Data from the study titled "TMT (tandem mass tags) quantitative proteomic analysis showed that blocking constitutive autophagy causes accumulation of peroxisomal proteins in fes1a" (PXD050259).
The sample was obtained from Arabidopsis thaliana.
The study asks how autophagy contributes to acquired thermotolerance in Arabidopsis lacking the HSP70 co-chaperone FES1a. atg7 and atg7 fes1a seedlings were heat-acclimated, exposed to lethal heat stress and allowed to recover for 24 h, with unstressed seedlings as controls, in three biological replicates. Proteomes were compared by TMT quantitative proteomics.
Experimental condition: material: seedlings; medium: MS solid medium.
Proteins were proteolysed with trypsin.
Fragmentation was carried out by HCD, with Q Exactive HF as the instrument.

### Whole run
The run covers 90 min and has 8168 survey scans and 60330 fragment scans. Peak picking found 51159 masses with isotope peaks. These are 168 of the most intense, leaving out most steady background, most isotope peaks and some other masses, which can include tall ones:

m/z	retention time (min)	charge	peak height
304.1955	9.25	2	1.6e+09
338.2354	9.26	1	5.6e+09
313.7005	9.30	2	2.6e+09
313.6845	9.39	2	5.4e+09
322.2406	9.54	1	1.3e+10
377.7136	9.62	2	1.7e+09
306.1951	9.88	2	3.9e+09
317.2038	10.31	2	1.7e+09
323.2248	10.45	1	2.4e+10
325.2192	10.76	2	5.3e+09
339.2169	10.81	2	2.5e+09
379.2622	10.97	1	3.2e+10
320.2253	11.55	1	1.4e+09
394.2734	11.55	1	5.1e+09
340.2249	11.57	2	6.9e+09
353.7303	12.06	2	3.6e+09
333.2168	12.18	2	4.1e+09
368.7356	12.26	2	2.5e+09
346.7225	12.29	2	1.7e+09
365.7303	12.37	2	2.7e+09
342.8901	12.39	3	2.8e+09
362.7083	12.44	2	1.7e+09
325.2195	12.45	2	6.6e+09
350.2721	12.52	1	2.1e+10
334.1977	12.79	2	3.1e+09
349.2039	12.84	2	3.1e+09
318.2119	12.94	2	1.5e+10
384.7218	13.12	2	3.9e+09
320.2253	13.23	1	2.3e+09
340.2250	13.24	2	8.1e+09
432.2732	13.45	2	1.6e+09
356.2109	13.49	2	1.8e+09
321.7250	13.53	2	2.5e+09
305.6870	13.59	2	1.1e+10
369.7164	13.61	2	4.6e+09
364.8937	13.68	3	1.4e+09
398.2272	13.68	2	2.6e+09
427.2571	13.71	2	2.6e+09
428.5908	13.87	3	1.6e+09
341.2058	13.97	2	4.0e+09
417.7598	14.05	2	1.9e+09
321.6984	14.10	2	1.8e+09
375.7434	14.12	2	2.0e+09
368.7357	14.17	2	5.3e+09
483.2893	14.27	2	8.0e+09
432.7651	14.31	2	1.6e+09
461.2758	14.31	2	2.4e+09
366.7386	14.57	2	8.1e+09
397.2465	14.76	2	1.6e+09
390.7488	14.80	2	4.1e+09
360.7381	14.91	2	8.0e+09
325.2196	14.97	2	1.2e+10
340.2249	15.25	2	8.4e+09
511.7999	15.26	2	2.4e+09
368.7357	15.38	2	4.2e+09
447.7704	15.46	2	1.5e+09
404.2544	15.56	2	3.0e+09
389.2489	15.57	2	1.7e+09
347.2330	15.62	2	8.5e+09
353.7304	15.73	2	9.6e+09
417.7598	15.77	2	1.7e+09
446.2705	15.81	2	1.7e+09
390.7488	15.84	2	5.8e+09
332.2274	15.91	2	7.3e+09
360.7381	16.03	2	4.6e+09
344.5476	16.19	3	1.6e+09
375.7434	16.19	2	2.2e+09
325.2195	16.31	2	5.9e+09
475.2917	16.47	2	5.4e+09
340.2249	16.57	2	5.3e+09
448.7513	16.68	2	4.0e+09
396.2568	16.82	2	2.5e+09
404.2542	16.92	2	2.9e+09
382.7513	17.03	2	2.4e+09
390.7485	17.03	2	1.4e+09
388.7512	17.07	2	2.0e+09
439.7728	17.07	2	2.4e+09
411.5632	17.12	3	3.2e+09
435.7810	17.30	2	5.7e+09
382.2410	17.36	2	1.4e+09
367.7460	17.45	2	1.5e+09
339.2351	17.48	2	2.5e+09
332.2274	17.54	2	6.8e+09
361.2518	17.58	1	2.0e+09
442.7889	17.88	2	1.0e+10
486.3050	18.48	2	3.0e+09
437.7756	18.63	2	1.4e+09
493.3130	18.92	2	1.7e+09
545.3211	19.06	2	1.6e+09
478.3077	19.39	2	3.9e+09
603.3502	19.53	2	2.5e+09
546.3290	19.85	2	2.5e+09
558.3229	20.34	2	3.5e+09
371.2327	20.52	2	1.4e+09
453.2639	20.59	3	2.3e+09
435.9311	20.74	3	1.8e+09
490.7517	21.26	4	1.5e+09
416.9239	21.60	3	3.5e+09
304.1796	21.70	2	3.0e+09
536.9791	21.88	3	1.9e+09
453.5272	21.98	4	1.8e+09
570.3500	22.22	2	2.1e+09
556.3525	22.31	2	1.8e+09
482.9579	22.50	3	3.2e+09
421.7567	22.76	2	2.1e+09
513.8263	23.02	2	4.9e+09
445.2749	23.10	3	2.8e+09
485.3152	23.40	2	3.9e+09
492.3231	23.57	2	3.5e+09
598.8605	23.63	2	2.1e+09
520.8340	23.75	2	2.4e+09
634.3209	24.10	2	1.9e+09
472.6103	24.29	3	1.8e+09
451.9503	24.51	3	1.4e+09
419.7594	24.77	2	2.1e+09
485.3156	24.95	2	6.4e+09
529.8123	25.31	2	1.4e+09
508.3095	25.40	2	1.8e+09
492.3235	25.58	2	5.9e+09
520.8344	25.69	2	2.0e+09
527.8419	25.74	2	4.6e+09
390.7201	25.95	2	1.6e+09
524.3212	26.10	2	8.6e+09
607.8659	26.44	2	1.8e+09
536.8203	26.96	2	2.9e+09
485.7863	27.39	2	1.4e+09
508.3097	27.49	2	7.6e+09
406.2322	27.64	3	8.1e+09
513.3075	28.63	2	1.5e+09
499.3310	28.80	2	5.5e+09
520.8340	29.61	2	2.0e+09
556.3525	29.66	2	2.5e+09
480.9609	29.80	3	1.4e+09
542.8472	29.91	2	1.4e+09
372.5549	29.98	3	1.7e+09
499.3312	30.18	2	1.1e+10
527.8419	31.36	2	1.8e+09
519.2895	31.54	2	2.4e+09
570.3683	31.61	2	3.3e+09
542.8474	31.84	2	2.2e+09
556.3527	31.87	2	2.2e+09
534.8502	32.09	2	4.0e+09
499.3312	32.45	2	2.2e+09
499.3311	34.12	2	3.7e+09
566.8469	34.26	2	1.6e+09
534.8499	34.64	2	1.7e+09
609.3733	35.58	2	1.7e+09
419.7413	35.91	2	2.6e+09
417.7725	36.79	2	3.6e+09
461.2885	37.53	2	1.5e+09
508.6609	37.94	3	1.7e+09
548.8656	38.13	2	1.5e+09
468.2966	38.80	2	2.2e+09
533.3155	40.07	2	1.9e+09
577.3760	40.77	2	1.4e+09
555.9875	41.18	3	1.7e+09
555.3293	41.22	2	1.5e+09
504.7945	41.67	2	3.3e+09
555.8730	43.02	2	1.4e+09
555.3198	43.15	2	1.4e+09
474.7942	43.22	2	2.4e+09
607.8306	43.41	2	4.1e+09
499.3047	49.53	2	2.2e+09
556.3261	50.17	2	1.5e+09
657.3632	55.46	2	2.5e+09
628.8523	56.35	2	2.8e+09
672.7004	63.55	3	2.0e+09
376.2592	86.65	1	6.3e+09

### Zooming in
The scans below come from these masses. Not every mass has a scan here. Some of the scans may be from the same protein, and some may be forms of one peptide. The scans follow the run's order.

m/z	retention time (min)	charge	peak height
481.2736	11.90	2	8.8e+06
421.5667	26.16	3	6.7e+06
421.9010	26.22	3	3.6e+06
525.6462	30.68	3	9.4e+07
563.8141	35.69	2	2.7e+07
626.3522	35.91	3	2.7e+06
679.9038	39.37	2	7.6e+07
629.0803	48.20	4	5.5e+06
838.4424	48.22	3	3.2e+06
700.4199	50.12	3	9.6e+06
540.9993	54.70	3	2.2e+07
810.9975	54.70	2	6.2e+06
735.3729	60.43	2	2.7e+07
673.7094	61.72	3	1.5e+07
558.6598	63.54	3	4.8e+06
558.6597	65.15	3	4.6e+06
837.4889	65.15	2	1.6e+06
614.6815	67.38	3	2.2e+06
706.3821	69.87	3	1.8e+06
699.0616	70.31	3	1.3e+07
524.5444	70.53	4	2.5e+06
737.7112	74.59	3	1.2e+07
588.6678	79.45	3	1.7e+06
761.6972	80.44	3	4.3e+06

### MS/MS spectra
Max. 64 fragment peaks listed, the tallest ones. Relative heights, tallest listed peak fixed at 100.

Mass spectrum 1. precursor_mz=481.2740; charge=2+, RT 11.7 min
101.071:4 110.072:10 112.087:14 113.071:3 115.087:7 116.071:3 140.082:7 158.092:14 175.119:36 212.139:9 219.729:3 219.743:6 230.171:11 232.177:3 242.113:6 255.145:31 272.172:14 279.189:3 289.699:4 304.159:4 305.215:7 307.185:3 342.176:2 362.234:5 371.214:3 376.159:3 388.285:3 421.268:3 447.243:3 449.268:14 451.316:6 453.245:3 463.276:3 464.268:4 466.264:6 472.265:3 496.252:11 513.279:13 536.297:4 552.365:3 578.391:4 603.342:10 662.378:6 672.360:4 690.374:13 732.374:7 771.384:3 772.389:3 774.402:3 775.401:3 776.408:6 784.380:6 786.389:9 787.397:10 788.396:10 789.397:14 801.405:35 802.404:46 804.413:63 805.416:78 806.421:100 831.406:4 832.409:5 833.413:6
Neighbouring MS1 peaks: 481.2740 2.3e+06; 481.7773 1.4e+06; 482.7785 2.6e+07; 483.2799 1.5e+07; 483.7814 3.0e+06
Rank 1: [+304.2071]-GSPGSPR
Assignment confidence: 0.99
Source protein: Serine/threonine protein phosphatase 2A regulatory subunit B''alpha (B''ALPHA, Q9XGR4)
Annotation:
  112.087 imm R-NH3
  158.092 y1-NH3+
  175.119 y1+
  242.113 int. SPG
  255.145 y2-NH3+
  272.172 y2+
  305.215 whole tag
  342.176 y3-NH3+
  362.234 b1+
  449.268 b2+
  472.265 parent-H2O++
  496.252 y5-NH3+
  513.279 y5+
  603.342 b4+
  662.378 a5+
  672.360 b5-H2O+
  690.374 b5+

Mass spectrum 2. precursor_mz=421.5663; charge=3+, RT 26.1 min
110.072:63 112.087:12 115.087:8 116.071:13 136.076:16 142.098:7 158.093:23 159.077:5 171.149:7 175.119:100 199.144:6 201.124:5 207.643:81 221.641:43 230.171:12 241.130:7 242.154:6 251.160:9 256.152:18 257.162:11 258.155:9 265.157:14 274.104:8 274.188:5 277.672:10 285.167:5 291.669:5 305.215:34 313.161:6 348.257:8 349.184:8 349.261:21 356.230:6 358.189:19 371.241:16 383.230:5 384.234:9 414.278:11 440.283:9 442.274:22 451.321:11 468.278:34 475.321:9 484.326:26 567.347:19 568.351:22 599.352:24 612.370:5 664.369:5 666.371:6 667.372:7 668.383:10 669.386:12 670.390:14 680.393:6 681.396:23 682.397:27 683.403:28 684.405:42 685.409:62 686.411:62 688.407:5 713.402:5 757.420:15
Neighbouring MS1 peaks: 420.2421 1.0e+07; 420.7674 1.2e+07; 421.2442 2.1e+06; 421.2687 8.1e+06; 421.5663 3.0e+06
Rank 1: [+304.2071]-HSADLLM[+15.9949]R
Assignment confidence: 0.95
Source protein: Cycloartenol synthase (CAS1, P38605)
Annotation:
  110.072 imm H
  112.087 imm R-NH3
  158.093 y1-NH3+
  175.119 y1+
  221.641 b1++
  256.152 b2-H2O++
  258.155 y2-CH4SO+
  265.157 b2++
  274.104 int. SAD
  291.669 b3-H2O++
  305.215 whole tag
  349.184 b4-H2O++
  358.189 b4++
  371.241 y3-CH4SO+
  414.278 a1+
  442.274 b1+
  484.326 y4-CH4SO+
  599.352 y5-CH4SO+
  670.390 y6-CH4SO+
  757.420 y7-CH4SO+

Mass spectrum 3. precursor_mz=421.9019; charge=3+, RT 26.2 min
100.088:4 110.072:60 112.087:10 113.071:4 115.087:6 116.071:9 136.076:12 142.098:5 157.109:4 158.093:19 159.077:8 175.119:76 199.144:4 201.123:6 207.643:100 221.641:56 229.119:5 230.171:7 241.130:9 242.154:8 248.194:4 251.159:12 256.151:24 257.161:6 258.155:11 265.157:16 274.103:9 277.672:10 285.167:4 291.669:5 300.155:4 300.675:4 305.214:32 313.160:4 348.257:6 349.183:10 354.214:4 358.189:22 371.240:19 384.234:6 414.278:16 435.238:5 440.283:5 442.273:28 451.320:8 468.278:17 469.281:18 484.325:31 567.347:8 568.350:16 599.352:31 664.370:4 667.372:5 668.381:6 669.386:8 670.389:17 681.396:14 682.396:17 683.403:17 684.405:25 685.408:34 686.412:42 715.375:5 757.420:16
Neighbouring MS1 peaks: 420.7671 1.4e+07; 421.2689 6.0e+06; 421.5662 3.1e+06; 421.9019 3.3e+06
Rank 1: [+304.2071]-HSADLLM[+15.9949]R isolated at M+1
Assignment confidence: 0.98
Source protein: Cycloartenol synthase (CAS1, P38605)
Annotation:
  110.072 imm H
  112.087 imm R-NH3
  157.109 y1-H2O+
  158.093 y1-NH3+
  175.119 y1+
  221.641 b1++
  256.151 b2-H2O++
  258.155 y2-CH4SO+
  265.157 b2++
  274.103 int. SAD
  291.669 b3-H2O++
  300.155 int. ADL
  300.675 b3++
  305.214 whole tag
  349.183 b4-H2O++
  358.189 b4++
  371.240 y3-CH4SO+
  414.278 a1+
  435.238 y3+
  442.273 b1+
  484.325 y4-CH4SO+
  599.352 y5-CH4SO+
  670.389 y6-CH4SO+
  715.375 b4+
  757.420 y7-CH4SO+

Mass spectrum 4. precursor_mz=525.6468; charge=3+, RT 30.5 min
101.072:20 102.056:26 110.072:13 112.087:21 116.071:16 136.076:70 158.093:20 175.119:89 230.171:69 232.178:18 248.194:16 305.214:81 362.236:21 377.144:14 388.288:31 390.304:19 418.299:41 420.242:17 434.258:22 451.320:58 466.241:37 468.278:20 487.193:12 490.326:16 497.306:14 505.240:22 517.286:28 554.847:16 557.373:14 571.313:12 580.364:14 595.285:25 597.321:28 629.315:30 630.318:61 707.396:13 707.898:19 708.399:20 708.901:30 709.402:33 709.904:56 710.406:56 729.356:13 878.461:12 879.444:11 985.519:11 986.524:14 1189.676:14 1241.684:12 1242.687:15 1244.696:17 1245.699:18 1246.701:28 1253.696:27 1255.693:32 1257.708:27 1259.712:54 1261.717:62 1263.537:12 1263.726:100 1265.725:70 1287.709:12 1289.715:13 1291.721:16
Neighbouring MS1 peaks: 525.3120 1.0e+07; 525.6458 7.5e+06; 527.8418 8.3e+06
Rank 1: [+304.2071]-IK[+304.2071]EEYQR isolated at M+1
Assignment confidence: 0.90
Source protein: Annexin D2 (ANN2, Q9XEE2)
Annotation:
  101.072 imm Q
  102.056 imm E
  112.087 imm R-NH3
  136.076 imm Y
  158.093 y1-NH3+
  175.119 y1+
  305.214 whole tag
  390.304 a1+
  418.299 b1+
  466.241 y3+
  490.326 b3++
  554.847 b4++
  595.285 y4+

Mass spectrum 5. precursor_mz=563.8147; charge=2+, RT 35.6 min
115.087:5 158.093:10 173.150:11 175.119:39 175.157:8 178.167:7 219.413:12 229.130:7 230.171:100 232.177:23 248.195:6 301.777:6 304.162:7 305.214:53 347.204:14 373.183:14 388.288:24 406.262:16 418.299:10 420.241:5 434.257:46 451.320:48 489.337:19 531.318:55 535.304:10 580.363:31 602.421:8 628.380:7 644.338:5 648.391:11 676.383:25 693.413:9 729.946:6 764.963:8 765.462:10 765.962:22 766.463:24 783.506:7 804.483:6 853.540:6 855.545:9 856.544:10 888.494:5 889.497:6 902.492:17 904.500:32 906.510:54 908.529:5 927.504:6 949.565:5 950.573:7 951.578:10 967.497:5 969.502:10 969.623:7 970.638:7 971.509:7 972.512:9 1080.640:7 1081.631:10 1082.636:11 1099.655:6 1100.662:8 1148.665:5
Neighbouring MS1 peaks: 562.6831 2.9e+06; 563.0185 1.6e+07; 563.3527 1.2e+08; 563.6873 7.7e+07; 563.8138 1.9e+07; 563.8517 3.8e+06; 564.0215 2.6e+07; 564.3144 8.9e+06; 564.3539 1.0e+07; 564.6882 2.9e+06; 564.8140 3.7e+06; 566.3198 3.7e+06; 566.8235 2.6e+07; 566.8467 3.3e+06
Rank 1: unidentified

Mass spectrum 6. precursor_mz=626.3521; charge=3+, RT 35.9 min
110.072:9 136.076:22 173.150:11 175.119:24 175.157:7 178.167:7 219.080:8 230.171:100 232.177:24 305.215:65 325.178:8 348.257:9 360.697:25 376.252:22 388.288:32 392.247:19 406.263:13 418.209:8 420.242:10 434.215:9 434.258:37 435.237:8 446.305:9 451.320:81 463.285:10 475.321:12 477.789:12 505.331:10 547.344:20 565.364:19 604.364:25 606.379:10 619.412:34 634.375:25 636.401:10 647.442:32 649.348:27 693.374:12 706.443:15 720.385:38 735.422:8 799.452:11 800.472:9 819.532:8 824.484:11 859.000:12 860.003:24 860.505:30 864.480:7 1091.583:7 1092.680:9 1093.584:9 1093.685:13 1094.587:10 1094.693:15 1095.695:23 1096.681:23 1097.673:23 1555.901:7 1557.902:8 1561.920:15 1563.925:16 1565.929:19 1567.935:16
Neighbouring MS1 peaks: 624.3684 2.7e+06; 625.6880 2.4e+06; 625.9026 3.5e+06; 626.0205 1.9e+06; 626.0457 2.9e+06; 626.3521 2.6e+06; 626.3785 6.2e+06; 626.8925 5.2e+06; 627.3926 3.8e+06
Rank 1: [+304.2071]-ETNAM[+15.9949]ALSTANK[+304.2071] isolated at M+2
Assignment confidence: 0.90
Source protein: Pyridoxine/pyridoxamine 5'-phosphate oxidase 1, chloroplastic (PPOX1, Q9LTX3)
Annotation:
  305.215 whole tag
  406.263 a1+
  434.258 b1+
  451.320 y1+
  565.364 y2+
  636.401 y3+
  649.348 b3+
  720.385 b4+
  824.484 y5+

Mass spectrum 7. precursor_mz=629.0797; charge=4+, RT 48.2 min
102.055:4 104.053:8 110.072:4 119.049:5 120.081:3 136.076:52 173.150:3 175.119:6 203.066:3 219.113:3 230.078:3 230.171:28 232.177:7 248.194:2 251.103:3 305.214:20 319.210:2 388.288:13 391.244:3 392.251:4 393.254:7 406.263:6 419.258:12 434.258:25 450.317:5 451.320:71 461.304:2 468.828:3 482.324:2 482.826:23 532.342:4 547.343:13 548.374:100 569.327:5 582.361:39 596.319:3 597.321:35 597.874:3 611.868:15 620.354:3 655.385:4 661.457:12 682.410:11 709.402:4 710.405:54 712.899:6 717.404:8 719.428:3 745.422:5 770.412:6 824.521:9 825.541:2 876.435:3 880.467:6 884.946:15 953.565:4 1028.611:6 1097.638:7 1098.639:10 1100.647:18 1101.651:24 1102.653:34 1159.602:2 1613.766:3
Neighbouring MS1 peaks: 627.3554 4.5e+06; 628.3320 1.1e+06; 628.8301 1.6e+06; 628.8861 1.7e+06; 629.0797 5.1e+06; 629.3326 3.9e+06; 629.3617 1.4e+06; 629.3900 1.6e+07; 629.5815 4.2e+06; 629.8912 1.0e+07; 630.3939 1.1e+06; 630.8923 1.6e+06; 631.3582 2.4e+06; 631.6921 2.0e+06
Rank 1: [+304.2071]-NLK[+304.2071]EESDDNDYMK[+304.2071]
Assignment confidence: 0.99
Source protein: Annexin D2 (ANN2, Q9XEE2)
Annotation:
  102.055 imm E
  104.053 imm M
  136.076 imm Y
  305.214 whole tag
  419.258 b1+
  451.320 y1+
  482.826 b3++
  532.342 b2+
  547.343 b4++
  582.361 y2+
  611.868 b5++
  655.385 b6++
  712.899 b7++
  745.422 y3+
  770.412 b8++
  876.435 b10-NH3++
  884.946 b10++

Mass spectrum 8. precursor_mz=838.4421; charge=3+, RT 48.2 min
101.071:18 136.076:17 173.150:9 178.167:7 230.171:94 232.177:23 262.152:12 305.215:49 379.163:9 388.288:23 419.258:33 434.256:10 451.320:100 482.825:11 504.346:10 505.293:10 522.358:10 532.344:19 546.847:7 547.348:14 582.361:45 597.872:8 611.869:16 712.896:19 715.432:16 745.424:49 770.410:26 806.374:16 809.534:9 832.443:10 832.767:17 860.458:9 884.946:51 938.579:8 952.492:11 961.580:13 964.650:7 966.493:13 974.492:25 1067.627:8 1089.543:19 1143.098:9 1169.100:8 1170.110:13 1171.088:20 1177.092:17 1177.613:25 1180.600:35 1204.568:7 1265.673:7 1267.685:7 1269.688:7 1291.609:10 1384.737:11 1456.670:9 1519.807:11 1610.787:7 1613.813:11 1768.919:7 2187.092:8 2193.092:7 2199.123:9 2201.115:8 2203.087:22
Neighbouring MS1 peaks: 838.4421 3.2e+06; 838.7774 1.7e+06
The same neutral mass as scan 7, at another charge and at about the same time. Recurring here: scan 7's b4++, b5++, b7++, b8++, b10++, y1+, y2+ and y3+.
Rank 1: [+304.2071]-NLK[+304.2071]EESDDNDYMK[+304.2071]
Assignment confidence: 0.99
Source protein: Annexin D2 (ANN2, Q9XEE2)
Annotation:
  136.076 imm Y
  305.215 whole tag
  419.258 b1+
  451.320 y1+
  482.825 b3++
  504.346 a2+
  532.344 b2+
  547.348 b4++
  582.361 y2+
  611.869 b5++
  712.896 b7++
  745.424 y3+
  770.410 b8++
  832.443 parent-H2O+++
  832.767 parent-NH3+++
  860.458 y4+
  884.946 b10++
  964.650 b3+
  966.493 b11++
  974.492 y5+
  1204.568 y7+

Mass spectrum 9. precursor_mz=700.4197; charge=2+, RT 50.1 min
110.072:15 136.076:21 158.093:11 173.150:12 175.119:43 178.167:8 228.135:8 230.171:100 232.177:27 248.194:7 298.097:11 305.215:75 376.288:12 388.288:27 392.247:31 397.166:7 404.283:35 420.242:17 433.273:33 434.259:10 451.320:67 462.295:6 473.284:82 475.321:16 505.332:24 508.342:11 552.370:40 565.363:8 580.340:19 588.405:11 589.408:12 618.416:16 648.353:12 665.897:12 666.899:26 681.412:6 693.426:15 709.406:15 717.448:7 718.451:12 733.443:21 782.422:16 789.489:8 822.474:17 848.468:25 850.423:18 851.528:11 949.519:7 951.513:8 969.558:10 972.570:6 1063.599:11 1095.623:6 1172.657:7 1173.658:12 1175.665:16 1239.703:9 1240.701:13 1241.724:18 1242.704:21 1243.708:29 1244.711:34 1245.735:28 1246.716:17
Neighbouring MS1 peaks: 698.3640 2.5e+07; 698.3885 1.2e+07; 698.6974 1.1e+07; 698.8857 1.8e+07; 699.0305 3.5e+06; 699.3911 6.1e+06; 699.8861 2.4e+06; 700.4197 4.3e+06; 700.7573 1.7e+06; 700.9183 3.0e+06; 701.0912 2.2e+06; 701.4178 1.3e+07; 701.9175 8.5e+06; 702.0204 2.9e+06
Rank 1: [+304.2071]-SLIDDTK[+304.2071]
Assignment confidence: 0.80
Competing matches: something unlisted 0.20
Source protein: Serine/threonine protein phosphatase 2A regulatory subunit B''alpha (B''ALPHA, Q9XGR4), if the peptide is right
Annotation:
  305.215 whole tag
  392.247 b1+
  451.320 y1+
  505.332 b2+
  552.370 y2+
  618.416 b3+
  733.443 b4+
  782.422 y4+
  848.468 b5+
  949.519 b6+

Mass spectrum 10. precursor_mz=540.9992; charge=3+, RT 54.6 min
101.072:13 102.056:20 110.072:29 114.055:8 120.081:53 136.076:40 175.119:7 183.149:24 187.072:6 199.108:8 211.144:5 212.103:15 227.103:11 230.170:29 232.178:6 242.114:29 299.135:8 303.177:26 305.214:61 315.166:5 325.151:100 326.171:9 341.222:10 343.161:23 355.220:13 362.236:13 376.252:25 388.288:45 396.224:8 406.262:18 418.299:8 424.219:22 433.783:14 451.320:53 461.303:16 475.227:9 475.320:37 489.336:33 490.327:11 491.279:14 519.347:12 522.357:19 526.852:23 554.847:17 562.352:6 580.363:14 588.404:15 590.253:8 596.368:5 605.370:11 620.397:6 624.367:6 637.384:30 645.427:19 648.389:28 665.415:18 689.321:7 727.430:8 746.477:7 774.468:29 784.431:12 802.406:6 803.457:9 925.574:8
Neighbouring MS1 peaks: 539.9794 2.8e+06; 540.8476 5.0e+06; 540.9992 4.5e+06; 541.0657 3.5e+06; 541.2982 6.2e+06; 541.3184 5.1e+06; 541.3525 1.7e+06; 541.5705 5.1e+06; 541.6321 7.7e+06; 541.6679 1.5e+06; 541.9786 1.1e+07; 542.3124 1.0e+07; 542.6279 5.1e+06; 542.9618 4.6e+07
Rank 1: [+304.2071]-AIVGEPIDAK[+304.2071]
Assignment confidence: 0.99
Source protein: Cycloartenol synthase (CAS1, P38605)
Annotation:
  102.056 imm E
  305.214 whole tag
  376.252 b1+
  451.320 y1+
  489.336 b2+
  522.357 y2+
  588.404 b3+
  637.384 y3+
  645.427 b4+
  746.477 a5+
  774.468 b5+

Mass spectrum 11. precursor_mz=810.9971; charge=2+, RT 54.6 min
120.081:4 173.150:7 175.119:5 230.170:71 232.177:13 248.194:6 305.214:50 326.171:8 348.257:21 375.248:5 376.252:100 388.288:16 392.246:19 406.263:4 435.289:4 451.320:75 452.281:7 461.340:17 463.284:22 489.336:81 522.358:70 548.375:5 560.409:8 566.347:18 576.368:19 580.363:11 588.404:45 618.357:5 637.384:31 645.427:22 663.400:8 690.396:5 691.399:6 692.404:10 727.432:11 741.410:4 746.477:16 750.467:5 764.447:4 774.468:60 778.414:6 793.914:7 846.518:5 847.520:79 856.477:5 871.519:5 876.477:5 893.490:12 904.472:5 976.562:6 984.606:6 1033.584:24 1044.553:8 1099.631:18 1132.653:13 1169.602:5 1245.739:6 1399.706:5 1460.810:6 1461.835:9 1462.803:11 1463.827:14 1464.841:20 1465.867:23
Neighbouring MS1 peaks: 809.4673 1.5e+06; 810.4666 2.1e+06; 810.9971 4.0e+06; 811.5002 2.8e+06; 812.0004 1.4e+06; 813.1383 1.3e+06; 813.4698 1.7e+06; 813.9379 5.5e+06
Same neutral mass as scan 10, in a different charge state and at about the same time. Shared peaks include scan 10's b1+, b2+, b3+, b4+, b5+, y1+, y2+ and y3+.
Rank 1: [+304.2071]-AIVGEPIDAK[+304.2071]
Assignment confidence: 0.99
Source protein: Cycloartenol synthase (CAS1, P38605)
Annotation:
  305.214 whole tag
  326.171 int. PID
  348.257 a1+
  376.252 b1+
  451.320 y1+
  461.340 a2+
  489.336 b2+
  522.358 y2+
  560.409 a3+
  588.404 b3+
  637.384 y3+
  645.427 b4+
  746.477 a5+
  750.467 y4+
  774.468 b5+
  847.520 y5+
  871.519 b6+
  976.562 y6+
  984.606 b7+
  1033.584 y7+
  1099.631 b8+
  1132.653 y8+
  1245.739 y9+

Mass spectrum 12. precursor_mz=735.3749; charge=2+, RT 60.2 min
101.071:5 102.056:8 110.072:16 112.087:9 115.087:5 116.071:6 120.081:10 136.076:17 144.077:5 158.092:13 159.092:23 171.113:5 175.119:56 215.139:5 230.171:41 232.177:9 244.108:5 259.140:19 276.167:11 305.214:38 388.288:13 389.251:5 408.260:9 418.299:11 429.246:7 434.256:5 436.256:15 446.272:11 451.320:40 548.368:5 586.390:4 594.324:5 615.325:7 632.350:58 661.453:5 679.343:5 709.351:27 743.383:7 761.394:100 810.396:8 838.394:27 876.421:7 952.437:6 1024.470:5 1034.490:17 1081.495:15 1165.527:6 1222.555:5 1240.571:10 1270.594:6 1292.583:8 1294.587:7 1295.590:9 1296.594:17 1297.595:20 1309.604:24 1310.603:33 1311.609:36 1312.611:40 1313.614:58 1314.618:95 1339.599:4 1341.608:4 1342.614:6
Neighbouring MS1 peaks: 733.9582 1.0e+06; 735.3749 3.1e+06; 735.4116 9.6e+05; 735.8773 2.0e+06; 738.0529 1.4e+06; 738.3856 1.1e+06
Rank 1: [+304.2071]-MGTDEWGLTR
Assignment confidence: 0.99
Source protein: Annexin D2 (ANN2, Q9XEE2)
Annotation:
  102.056 imm E
  112.087 imm R-NH3
  158.092 y1-NH3+
  159.092 imm W
  175.119 y1+
  259.140 y2-NH3+
  276.167 y2+
  305.214 whole tag
  389.251 y3+
  408.260 a1+
  429.246 y4-NH3+
  436.256 b1+
  446.272 y4+
  594.324 b3+
  615.325 y5-NH3+
  632.350 y5+
  709.351 b4+
  743.383 y6-H2O+
  761.394 y6+
  810.396 a5+
  838.394 b5+
  876.421 y7+
  1024.470 b6+
  1034.490 y9+
  1081.495 b7+

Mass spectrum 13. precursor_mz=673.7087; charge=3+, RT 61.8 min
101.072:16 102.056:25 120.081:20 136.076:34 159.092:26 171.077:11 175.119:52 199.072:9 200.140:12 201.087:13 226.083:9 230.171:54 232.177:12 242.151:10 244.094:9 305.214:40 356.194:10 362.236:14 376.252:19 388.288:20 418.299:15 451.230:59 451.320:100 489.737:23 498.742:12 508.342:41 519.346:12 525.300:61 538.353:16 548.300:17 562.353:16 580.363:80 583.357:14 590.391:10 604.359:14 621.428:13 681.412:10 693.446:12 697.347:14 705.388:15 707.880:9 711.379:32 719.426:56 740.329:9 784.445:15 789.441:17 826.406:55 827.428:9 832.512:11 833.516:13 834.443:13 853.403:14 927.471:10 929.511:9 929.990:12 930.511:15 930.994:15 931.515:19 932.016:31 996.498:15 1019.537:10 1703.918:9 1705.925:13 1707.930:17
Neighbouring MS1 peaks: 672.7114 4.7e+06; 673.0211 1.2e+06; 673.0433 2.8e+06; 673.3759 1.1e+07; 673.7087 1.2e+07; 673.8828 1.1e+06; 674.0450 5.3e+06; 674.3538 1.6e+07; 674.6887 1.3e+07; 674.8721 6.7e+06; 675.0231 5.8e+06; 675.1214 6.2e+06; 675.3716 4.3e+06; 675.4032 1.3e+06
Rank 1: [+304.2071]-ALDK[+304.2071]ELSSDFER isolated at M+1
Assignment confidence: 0.99
Source protein: Annexin D2 (ANN2, Q9XEE2)
Annotation:
  102.056 imm E
  120.081 imm F
  175.119 y1+
  305.214 whole tag
  376.252 b1+
  451.230 y3+
  583.357 b5++
  604.359 b3+
  707.880 y9++
  740.329 y6+
  784.445 b9++
  853.403 y7+

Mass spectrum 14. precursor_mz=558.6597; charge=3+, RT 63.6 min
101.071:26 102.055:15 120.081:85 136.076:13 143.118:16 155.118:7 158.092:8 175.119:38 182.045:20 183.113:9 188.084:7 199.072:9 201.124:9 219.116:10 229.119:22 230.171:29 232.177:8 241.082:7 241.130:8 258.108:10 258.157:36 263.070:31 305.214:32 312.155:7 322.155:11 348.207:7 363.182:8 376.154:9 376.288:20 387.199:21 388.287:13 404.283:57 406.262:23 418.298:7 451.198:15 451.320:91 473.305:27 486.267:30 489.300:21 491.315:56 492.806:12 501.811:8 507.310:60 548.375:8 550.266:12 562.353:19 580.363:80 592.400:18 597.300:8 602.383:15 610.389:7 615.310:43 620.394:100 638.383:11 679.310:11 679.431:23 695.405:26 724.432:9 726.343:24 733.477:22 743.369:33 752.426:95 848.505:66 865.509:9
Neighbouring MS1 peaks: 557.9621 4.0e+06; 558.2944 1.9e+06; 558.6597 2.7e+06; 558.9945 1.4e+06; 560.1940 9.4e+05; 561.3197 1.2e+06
Rank 1: [+304.2071]-TTLLDM[+15.9949]VEK[+304.2071]
Assignment confidence: 0.99
Source protein: Dimethylallyl, adenosine tRNA methylthiotransferase (At1g62780, Q8VY70)
Annotation:
  102.055 imm E
  305.214 whole tag
  376.154 int. LDM[+15.9949]
  406.262 b1+
  451.320 y1+
  489.300 b2-H2O+
  507.310 b2+
  562.353 y2-H2O+
  580.363 y2+
  592.400 a3+
  602.383 b3-H2O+
  620.394 b3+
  679.431 y3+
  733.477 b4+
  848.505 b5+

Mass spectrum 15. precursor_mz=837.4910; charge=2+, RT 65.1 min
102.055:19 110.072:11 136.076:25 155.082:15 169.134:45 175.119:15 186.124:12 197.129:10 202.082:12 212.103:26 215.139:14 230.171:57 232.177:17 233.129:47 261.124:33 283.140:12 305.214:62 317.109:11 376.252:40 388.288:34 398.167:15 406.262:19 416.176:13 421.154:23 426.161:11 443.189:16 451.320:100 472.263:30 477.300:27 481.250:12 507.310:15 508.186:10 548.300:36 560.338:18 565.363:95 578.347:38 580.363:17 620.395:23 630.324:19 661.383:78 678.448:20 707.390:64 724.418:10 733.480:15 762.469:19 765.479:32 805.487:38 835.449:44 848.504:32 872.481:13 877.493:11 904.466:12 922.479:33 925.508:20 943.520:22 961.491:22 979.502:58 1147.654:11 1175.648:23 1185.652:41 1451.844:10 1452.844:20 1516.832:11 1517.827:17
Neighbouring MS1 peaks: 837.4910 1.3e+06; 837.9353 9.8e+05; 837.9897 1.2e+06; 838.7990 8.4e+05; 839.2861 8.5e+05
The same neutral mass as scan 14, in a different charge state, but 2 min later. The peaks in common include that scan's b1+, b2+, b3+, b4+, b5+, y1+ and y2+.
Rank 1: [+304.2071]-TTLLDM[+15.9949]VEK[+304.2071]
Assignment confidence: 0.90
Source protein: Dimethylallyl, adenosine tRNA methylthiotransferase (At1g62780, Q8VY70)
Annotation:
  102.055 imm E
  305.214 whole tag
  406.262 b1+
  451.320 y1+
  507.310 b2+
  580.363 y2+
  620.395 b3+
  733.480 b4+
  762.469 y4-CH4SO+
  805.487 parent-CH4SO++
  848.504 b5+
  877.493 y5-CH4SO+

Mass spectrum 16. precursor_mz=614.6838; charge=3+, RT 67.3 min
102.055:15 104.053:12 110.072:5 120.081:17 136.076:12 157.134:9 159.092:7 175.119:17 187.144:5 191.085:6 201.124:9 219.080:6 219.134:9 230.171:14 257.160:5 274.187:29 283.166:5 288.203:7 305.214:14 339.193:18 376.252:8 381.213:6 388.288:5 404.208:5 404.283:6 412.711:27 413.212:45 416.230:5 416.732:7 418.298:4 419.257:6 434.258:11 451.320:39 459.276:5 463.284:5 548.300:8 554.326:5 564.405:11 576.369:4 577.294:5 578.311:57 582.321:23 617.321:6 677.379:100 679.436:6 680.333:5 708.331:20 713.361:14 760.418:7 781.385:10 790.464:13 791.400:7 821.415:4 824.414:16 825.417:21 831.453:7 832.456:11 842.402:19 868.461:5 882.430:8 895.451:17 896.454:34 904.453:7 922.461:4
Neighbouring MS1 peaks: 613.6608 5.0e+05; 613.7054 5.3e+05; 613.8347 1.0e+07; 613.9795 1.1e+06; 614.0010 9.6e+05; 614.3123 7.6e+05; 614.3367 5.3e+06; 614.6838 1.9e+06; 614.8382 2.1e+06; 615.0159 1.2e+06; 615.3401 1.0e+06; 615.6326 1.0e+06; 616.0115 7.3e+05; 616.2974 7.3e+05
Rank 1: [+304.2071]-ENC[+57.0215]ITLQDLK[+304.2071]
Assignment confidence: 0.99
Source protein: Serine/threonine protein phosphatase 2A regulatory subunit B''alpha (B''ALPHA, Q9XGR4) (or a close relative)
Annotation:
  102.055 imm E
  305.214 whole tag
  434.258 b1+
  451.320 y1+
  548.300 b2+
  564.405 y2+
  679.436 y3+
  680.333 a3+
  708.331 b3+
  790.464 y4-NH3+
  821.415 b4+
  904.453 b5-H2O+
  922.461 b5+

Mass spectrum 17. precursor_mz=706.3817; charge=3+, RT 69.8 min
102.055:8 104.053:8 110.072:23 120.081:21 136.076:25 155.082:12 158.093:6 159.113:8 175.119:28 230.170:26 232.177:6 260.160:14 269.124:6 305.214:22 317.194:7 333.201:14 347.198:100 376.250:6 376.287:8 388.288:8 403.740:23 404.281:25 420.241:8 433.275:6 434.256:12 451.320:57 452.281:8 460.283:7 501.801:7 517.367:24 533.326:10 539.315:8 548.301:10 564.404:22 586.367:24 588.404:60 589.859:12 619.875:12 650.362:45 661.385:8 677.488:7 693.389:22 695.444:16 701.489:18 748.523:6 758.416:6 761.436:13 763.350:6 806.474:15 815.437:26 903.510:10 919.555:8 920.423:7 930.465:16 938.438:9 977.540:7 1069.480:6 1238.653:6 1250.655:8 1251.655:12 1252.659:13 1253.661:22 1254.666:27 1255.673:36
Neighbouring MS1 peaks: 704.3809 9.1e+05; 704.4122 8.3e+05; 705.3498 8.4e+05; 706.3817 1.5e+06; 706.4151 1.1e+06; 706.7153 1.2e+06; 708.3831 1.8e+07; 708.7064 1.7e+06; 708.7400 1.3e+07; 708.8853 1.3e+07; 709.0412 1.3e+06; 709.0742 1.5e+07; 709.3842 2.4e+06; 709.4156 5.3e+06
Rank 1: [+304.2071]-VLAIC[+57.0215]GPGNN[+0.9840]GGDGLVAAR isolated at M+1
Assignment confidence: 0.85
Competing matches: [+304.2071]-VLAIC[+57.0215]GPGNNGGDGLVAAR isolated at M+2 0.05
Source protein: Pyridoxine/pyridoxamine 5'-phosphate oxidase 1, chloroplastic (PPOX1, Q9LTX3)
Annotation (top candidate):
  158.093 y1-NH3+
  175.119 y1+
  269.124 int. PGN
  305.214 whole tag
  317.194 y3+
  376.287 a1+
  404.281 b1+
  517.367 b2+
  586.367 y6+
  588.404 b3+
  701.489 b4+
  758.416 y8+
  815.437 y9+
  930.465 y10+

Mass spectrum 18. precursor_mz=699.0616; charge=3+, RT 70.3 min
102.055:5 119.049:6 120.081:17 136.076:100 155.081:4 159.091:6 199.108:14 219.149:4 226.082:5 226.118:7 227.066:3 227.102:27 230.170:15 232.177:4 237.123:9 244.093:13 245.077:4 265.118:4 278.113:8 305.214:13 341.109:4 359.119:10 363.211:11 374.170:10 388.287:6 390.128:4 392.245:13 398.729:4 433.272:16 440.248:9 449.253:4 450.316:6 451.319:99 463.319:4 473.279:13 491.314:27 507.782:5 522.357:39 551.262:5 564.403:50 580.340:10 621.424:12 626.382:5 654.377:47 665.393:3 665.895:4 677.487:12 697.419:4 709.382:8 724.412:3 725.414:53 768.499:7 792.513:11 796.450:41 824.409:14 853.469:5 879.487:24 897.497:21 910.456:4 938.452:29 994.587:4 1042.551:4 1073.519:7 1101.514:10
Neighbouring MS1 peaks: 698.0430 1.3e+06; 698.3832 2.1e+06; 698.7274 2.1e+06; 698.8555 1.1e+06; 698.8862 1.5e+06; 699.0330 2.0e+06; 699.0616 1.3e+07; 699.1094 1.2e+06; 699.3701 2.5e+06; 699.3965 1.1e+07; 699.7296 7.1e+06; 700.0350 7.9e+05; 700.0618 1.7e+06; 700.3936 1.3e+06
Rank 1: [+304.2071]-SVYAATYNEDLLK[+304.2071]
Assignment confidence: 0.90
Source protein: Annexin D2 (ANN2, Q9XEE2)
Annotation:
  102.055 imm E
  136.076 imm Y
  226.082 int. NE-H2O
  227.066 int. ED-H2O
  237.123 int. TY-CO
  244.093 int. NE
  245.077 int. ED
  265.118 int. TY
  278.113 int. YN
  305.214 whole tag
  341.109 int. NED-H2O
  359.119 int. NED
  392.245 b1+
  451.319 y1+
  463.319 a2+
  491.314 b2+
  564.403 y2+
  626.382 a3+
  654.377 b3+
  677.487 y3+
  697.419 a4+
  725.414 b4+
  792.513 y4+
  796.450 b5+
  879.487 b6-H2O+
  897.497 b6+
  1042.551 b7-H2O+
Probable second peptide in the scan: [+304.2071]-QFEDNYPEFVAK[+304.2071] (3+), giving y2+ 522.357, b2+ 580.340, y3+ 621.424, b3+ 709.382, b4+ 824.409, b5+ 938.452, y6+ 994.587, b6+ 1101.514

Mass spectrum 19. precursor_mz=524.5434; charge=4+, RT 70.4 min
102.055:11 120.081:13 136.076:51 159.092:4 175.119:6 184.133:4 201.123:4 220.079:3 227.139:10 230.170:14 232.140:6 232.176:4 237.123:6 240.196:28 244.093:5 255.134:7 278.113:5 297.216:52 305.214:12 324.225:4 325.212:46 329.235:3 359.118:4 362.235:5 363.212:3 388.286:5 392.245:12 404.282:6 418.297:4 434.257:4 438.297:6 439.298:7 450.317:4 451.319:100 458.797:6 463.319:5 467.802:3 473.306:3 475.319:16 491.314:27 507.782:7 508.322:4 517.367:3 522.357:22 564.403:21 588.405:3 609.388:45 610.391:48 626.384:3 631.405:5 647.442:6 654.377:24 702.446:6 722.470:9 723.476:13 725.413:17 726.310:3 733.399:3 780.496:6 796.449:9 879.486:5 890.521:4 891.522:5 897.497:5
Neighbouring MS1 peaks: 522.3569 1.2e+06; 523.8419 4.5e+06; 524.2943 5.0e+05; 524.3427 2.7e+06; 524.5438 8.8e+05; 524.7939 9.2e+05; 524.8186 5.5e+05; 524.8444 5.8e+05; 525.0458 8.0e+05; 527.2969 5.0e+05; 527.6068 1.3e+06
The same neutral mass as scan 18, in a different charge state and at about the same time. Shared peaks include scan 18's b1+, b2+, b3+, b4+, b5+, b6+, y1+ and y2+.
Rank 1: [+304.2071]-SVYAATYNEDLLK[+304.2071]
Assignment confidence: 0.99
Source protein: Annexin D2 (ANN2, Q9XEE2)
Annotation:
  102.055 imm E
  136.076 imm Y
  305.214 whole tag
  359.118 int. NED
  392.245 b1+
  451.319 y1+
  463.319 a2+
  473.306 b2-H2O+
  491.314 b2+
  564.403 y2+
  626.384 a3+
  654.377 b3+
  725.413 b4+
  796.449 b5+
  879.486 b6-H2O+
  897.497 b6+

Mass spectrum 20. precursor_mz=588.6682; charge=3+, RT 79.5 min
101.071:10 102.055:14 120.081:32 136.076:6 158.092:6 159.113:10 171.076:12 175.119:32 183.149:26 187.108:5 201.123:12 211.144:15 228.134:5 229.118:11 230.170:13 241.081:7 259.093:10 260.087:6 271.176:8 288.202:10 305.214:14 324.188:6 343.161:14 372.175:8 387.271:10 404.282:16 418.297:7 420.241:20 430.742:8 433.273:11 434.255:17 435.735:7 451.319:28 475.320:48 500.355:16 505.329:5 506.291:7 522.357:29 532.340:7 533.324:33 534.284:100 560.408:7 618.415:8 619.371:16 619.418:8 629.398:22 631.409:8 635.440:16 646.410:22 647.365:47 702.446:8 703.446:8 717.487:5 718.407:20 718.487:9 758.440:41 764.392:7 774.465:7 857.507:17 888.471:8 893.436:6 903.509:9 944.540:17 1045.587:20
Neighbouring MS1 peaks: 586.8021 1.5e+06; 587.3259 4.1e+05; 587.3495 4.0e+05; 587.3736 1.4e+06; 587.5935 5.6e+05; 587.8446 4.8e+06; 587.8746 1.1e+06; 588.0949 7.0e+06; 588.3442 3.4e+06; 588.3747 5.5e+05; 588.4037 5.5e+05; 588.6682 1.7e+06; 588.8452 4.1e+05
Rank 1: unassigned

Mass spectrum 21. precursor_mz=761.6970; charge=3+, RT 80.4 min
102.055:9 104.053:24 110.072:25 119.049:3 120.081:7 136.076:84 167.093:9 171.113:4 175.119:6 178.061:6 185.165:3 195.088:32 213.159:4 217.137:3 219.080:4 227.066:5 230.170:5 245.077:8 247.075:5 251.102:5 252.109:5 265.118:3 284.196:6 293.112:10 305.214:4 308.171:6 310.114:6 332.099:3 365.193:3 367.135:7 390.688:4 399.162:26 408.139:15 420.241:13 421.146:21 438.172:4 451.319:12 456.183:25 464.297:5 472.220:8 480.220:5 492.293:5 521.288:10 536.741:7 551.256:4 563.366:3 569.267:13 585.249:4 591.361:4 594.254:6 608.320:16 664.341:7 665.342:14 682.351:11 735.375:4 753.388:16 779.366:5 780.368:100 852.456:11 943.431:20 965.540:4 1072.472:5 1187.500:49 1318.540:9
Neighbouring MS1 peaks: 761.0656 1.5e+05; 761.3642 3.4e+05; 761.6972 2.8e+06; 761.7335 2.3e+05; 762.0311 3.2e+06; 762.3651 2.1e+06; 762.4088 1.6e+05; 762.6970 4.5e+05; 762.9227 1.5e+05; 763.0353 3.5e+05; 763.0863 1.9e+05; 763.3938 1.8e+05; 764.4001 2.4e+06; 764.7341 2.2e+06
Rank 1: [+304.2071]-DTSGDYEDMLVALLGHGDA
Assignment confidence: 0.99
Source protein: Annexin D2 (ANN2, Q9XEE2)
Annotation:
  102.055 imm E
  104.053 imm M
  110.072 imm H
  136.076 imm Y
  167.093 int. GH-CO
  171.113 int. VA
  185.165 int. LV-CO
  195.088 int. GH
  213.159 int. LV
  219.080 int. DM-CO
  227.066 int. ED-H2O
  245.077 int. ED
  247.075 int. DM
  252.109 int. GHG
  265.118 int. YE-CO
  284.196 int. LVA
  293.112 int. YE
  305.214 whole tag
  308.171 int. LGH
  310.114 int. HGD
  365.193 int. LGHG
  367.135 int. GHGD
  399.162 y4+
  408.139 int. DYE
  420.241 b1+
  438.172 y5-H2O+
  456.183 y5+
  521.288 b2+
  551.256 y6-H2O+
  569.267 y6+
  608.320 b3+
  664.341 y7-H2O+
  665.342 b4+
  682.351 y7+
  735.375 y8-H2O+
  753.388 y8+
  780.368 b5+
  852.456 y9+
  943.431 b6+
  965.540 y10+
  1072.472 b7+
  1187.500 b8+
  1318.540 b9+

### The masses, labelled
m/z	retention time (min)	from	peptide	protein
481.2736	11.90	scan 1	[+304.2071]-GSPGSPR	B''ALPHA
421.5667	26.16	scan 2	[+304.2071]-HSADLLM[+15.9949]R	CAS1
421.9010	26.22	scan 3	[+304.2071]-HSADLLM[+15.9949]R isolated at M+1	CAS1
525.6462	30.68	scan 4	[+304.2071]-IK[+304.2071]EEYQR isolated at M+1	ANN2
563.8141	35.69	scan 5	unknown	-
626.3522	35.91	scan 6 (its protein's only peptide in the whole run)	[+304.2071]-ETNAM[+15.9949]ALSTANK[+304.2071] isolated at M+2	PPOX1 (rests on one peptide)
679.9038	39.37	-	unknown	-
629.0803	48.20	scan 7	[+304.2071]-NLK[+304.2071]EESDDNDYMK[+304.2071]	ANN2
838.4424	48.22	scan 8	[+304.2071]-NLK[+304.2071]EESDDNDYMK[+304.2071]	ANN2
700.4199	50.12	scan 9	[+304.2071]-SLIDDTK[+304.2071] (uncertain)	B''ALPHA, if the peptide is right
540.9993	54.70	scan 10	[+304.2071]-AIVGEPIDAK[+304.2071]	CAS1
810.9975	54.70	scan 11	[+304.2071]-AIVGEPIDAK[+304.2071]	CAS1
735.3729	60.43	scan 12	[+304.2071]-MGTDEWGLTR	ANN2
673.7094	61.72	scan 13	[+304.2071]-ALDK[+304.2071]ELSSDFER isolated at M+1	ANN2
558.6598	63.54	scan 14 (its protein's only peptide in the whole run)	[+304.2071]-TTLLDM[+15.9949]VEK[+304.2071]	Dimethylallyl, adenosine tRNA methylthiotransferase (Q8VY70) (rests on one peptide)
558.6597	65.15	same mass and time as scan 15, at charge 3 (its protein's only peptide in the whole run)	[+304.2071]-TTLLDM[+15.9949]VEK[+304.2071]	Dimethylallyl, adenosine tRNA methylthiotransferase (Q8VY70) (rests on one peptide)
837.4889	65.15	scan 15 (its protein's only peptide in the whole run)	[+304.2071]-TTLLDM[+15.9949]VEK[+304.2071]	Dimethylallyl, adenosine tRNA methylthiotransferase (Q8VY70) (rests on one peptide)
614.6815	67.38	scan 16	[+304.2071]-ENC[+57.0215]ITLQDLK[+304.2071]	B''ALPHA (or a close relative)
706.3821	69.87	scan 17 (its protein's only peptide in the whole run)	[+304.2071]-VLAIC[+57.0215]GPGNN[+0.9840]GGDGLVAAR isolated at M+1	PPOX1 (rests on one peptide)
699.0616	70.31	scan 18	[+304.2071]-SVYAATYNEDLLK[+304.2071]	ANN2
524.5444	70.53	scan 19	[+304.2071]-SVYAATYNEDLLK[+304.2071]	ANN2
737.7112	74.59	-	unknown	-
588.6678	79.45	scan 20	unknown	-
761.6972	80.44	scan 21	[+304.2071]-DTSGDYEDMLVALLGHGDA	ANN2

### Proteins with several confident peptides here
- Scans 1 and 16: 2 peptides of Serine/threonine protein phosphatase 2A regulatory subunit B''alpha (B''ALPHA, Q9XGR4). These scans cover residues 97-103 and 452-461 of its 538 residues. 1 of the peptides could also come from a close relative. Scan 9 may belong here too.
- Scans 2, 3, 10 and 11: 2 peptides of Cycloartenol synthase (CAS1, P38605). These scans cover residues 57-64 and 501-510 of its 759 residues.
- Scans 4, 7, 8, 12, 13, 18, 19 and 21: 6 peptides of Annexin D2 (ANN2, Q9XEE2). These scans cover residues 51-75, 219-231, 258-267, 280-286 and 299-317 of its 317 residues.
- Scans 6 and 17: 2 peptides of Pyridoxine/pyridoxamine 5'-phosphate oxidase 1, chloroplastic (PPOX1, Q9LTX3). These scans cover residues 123-141 and 356-367 of its 530 residues.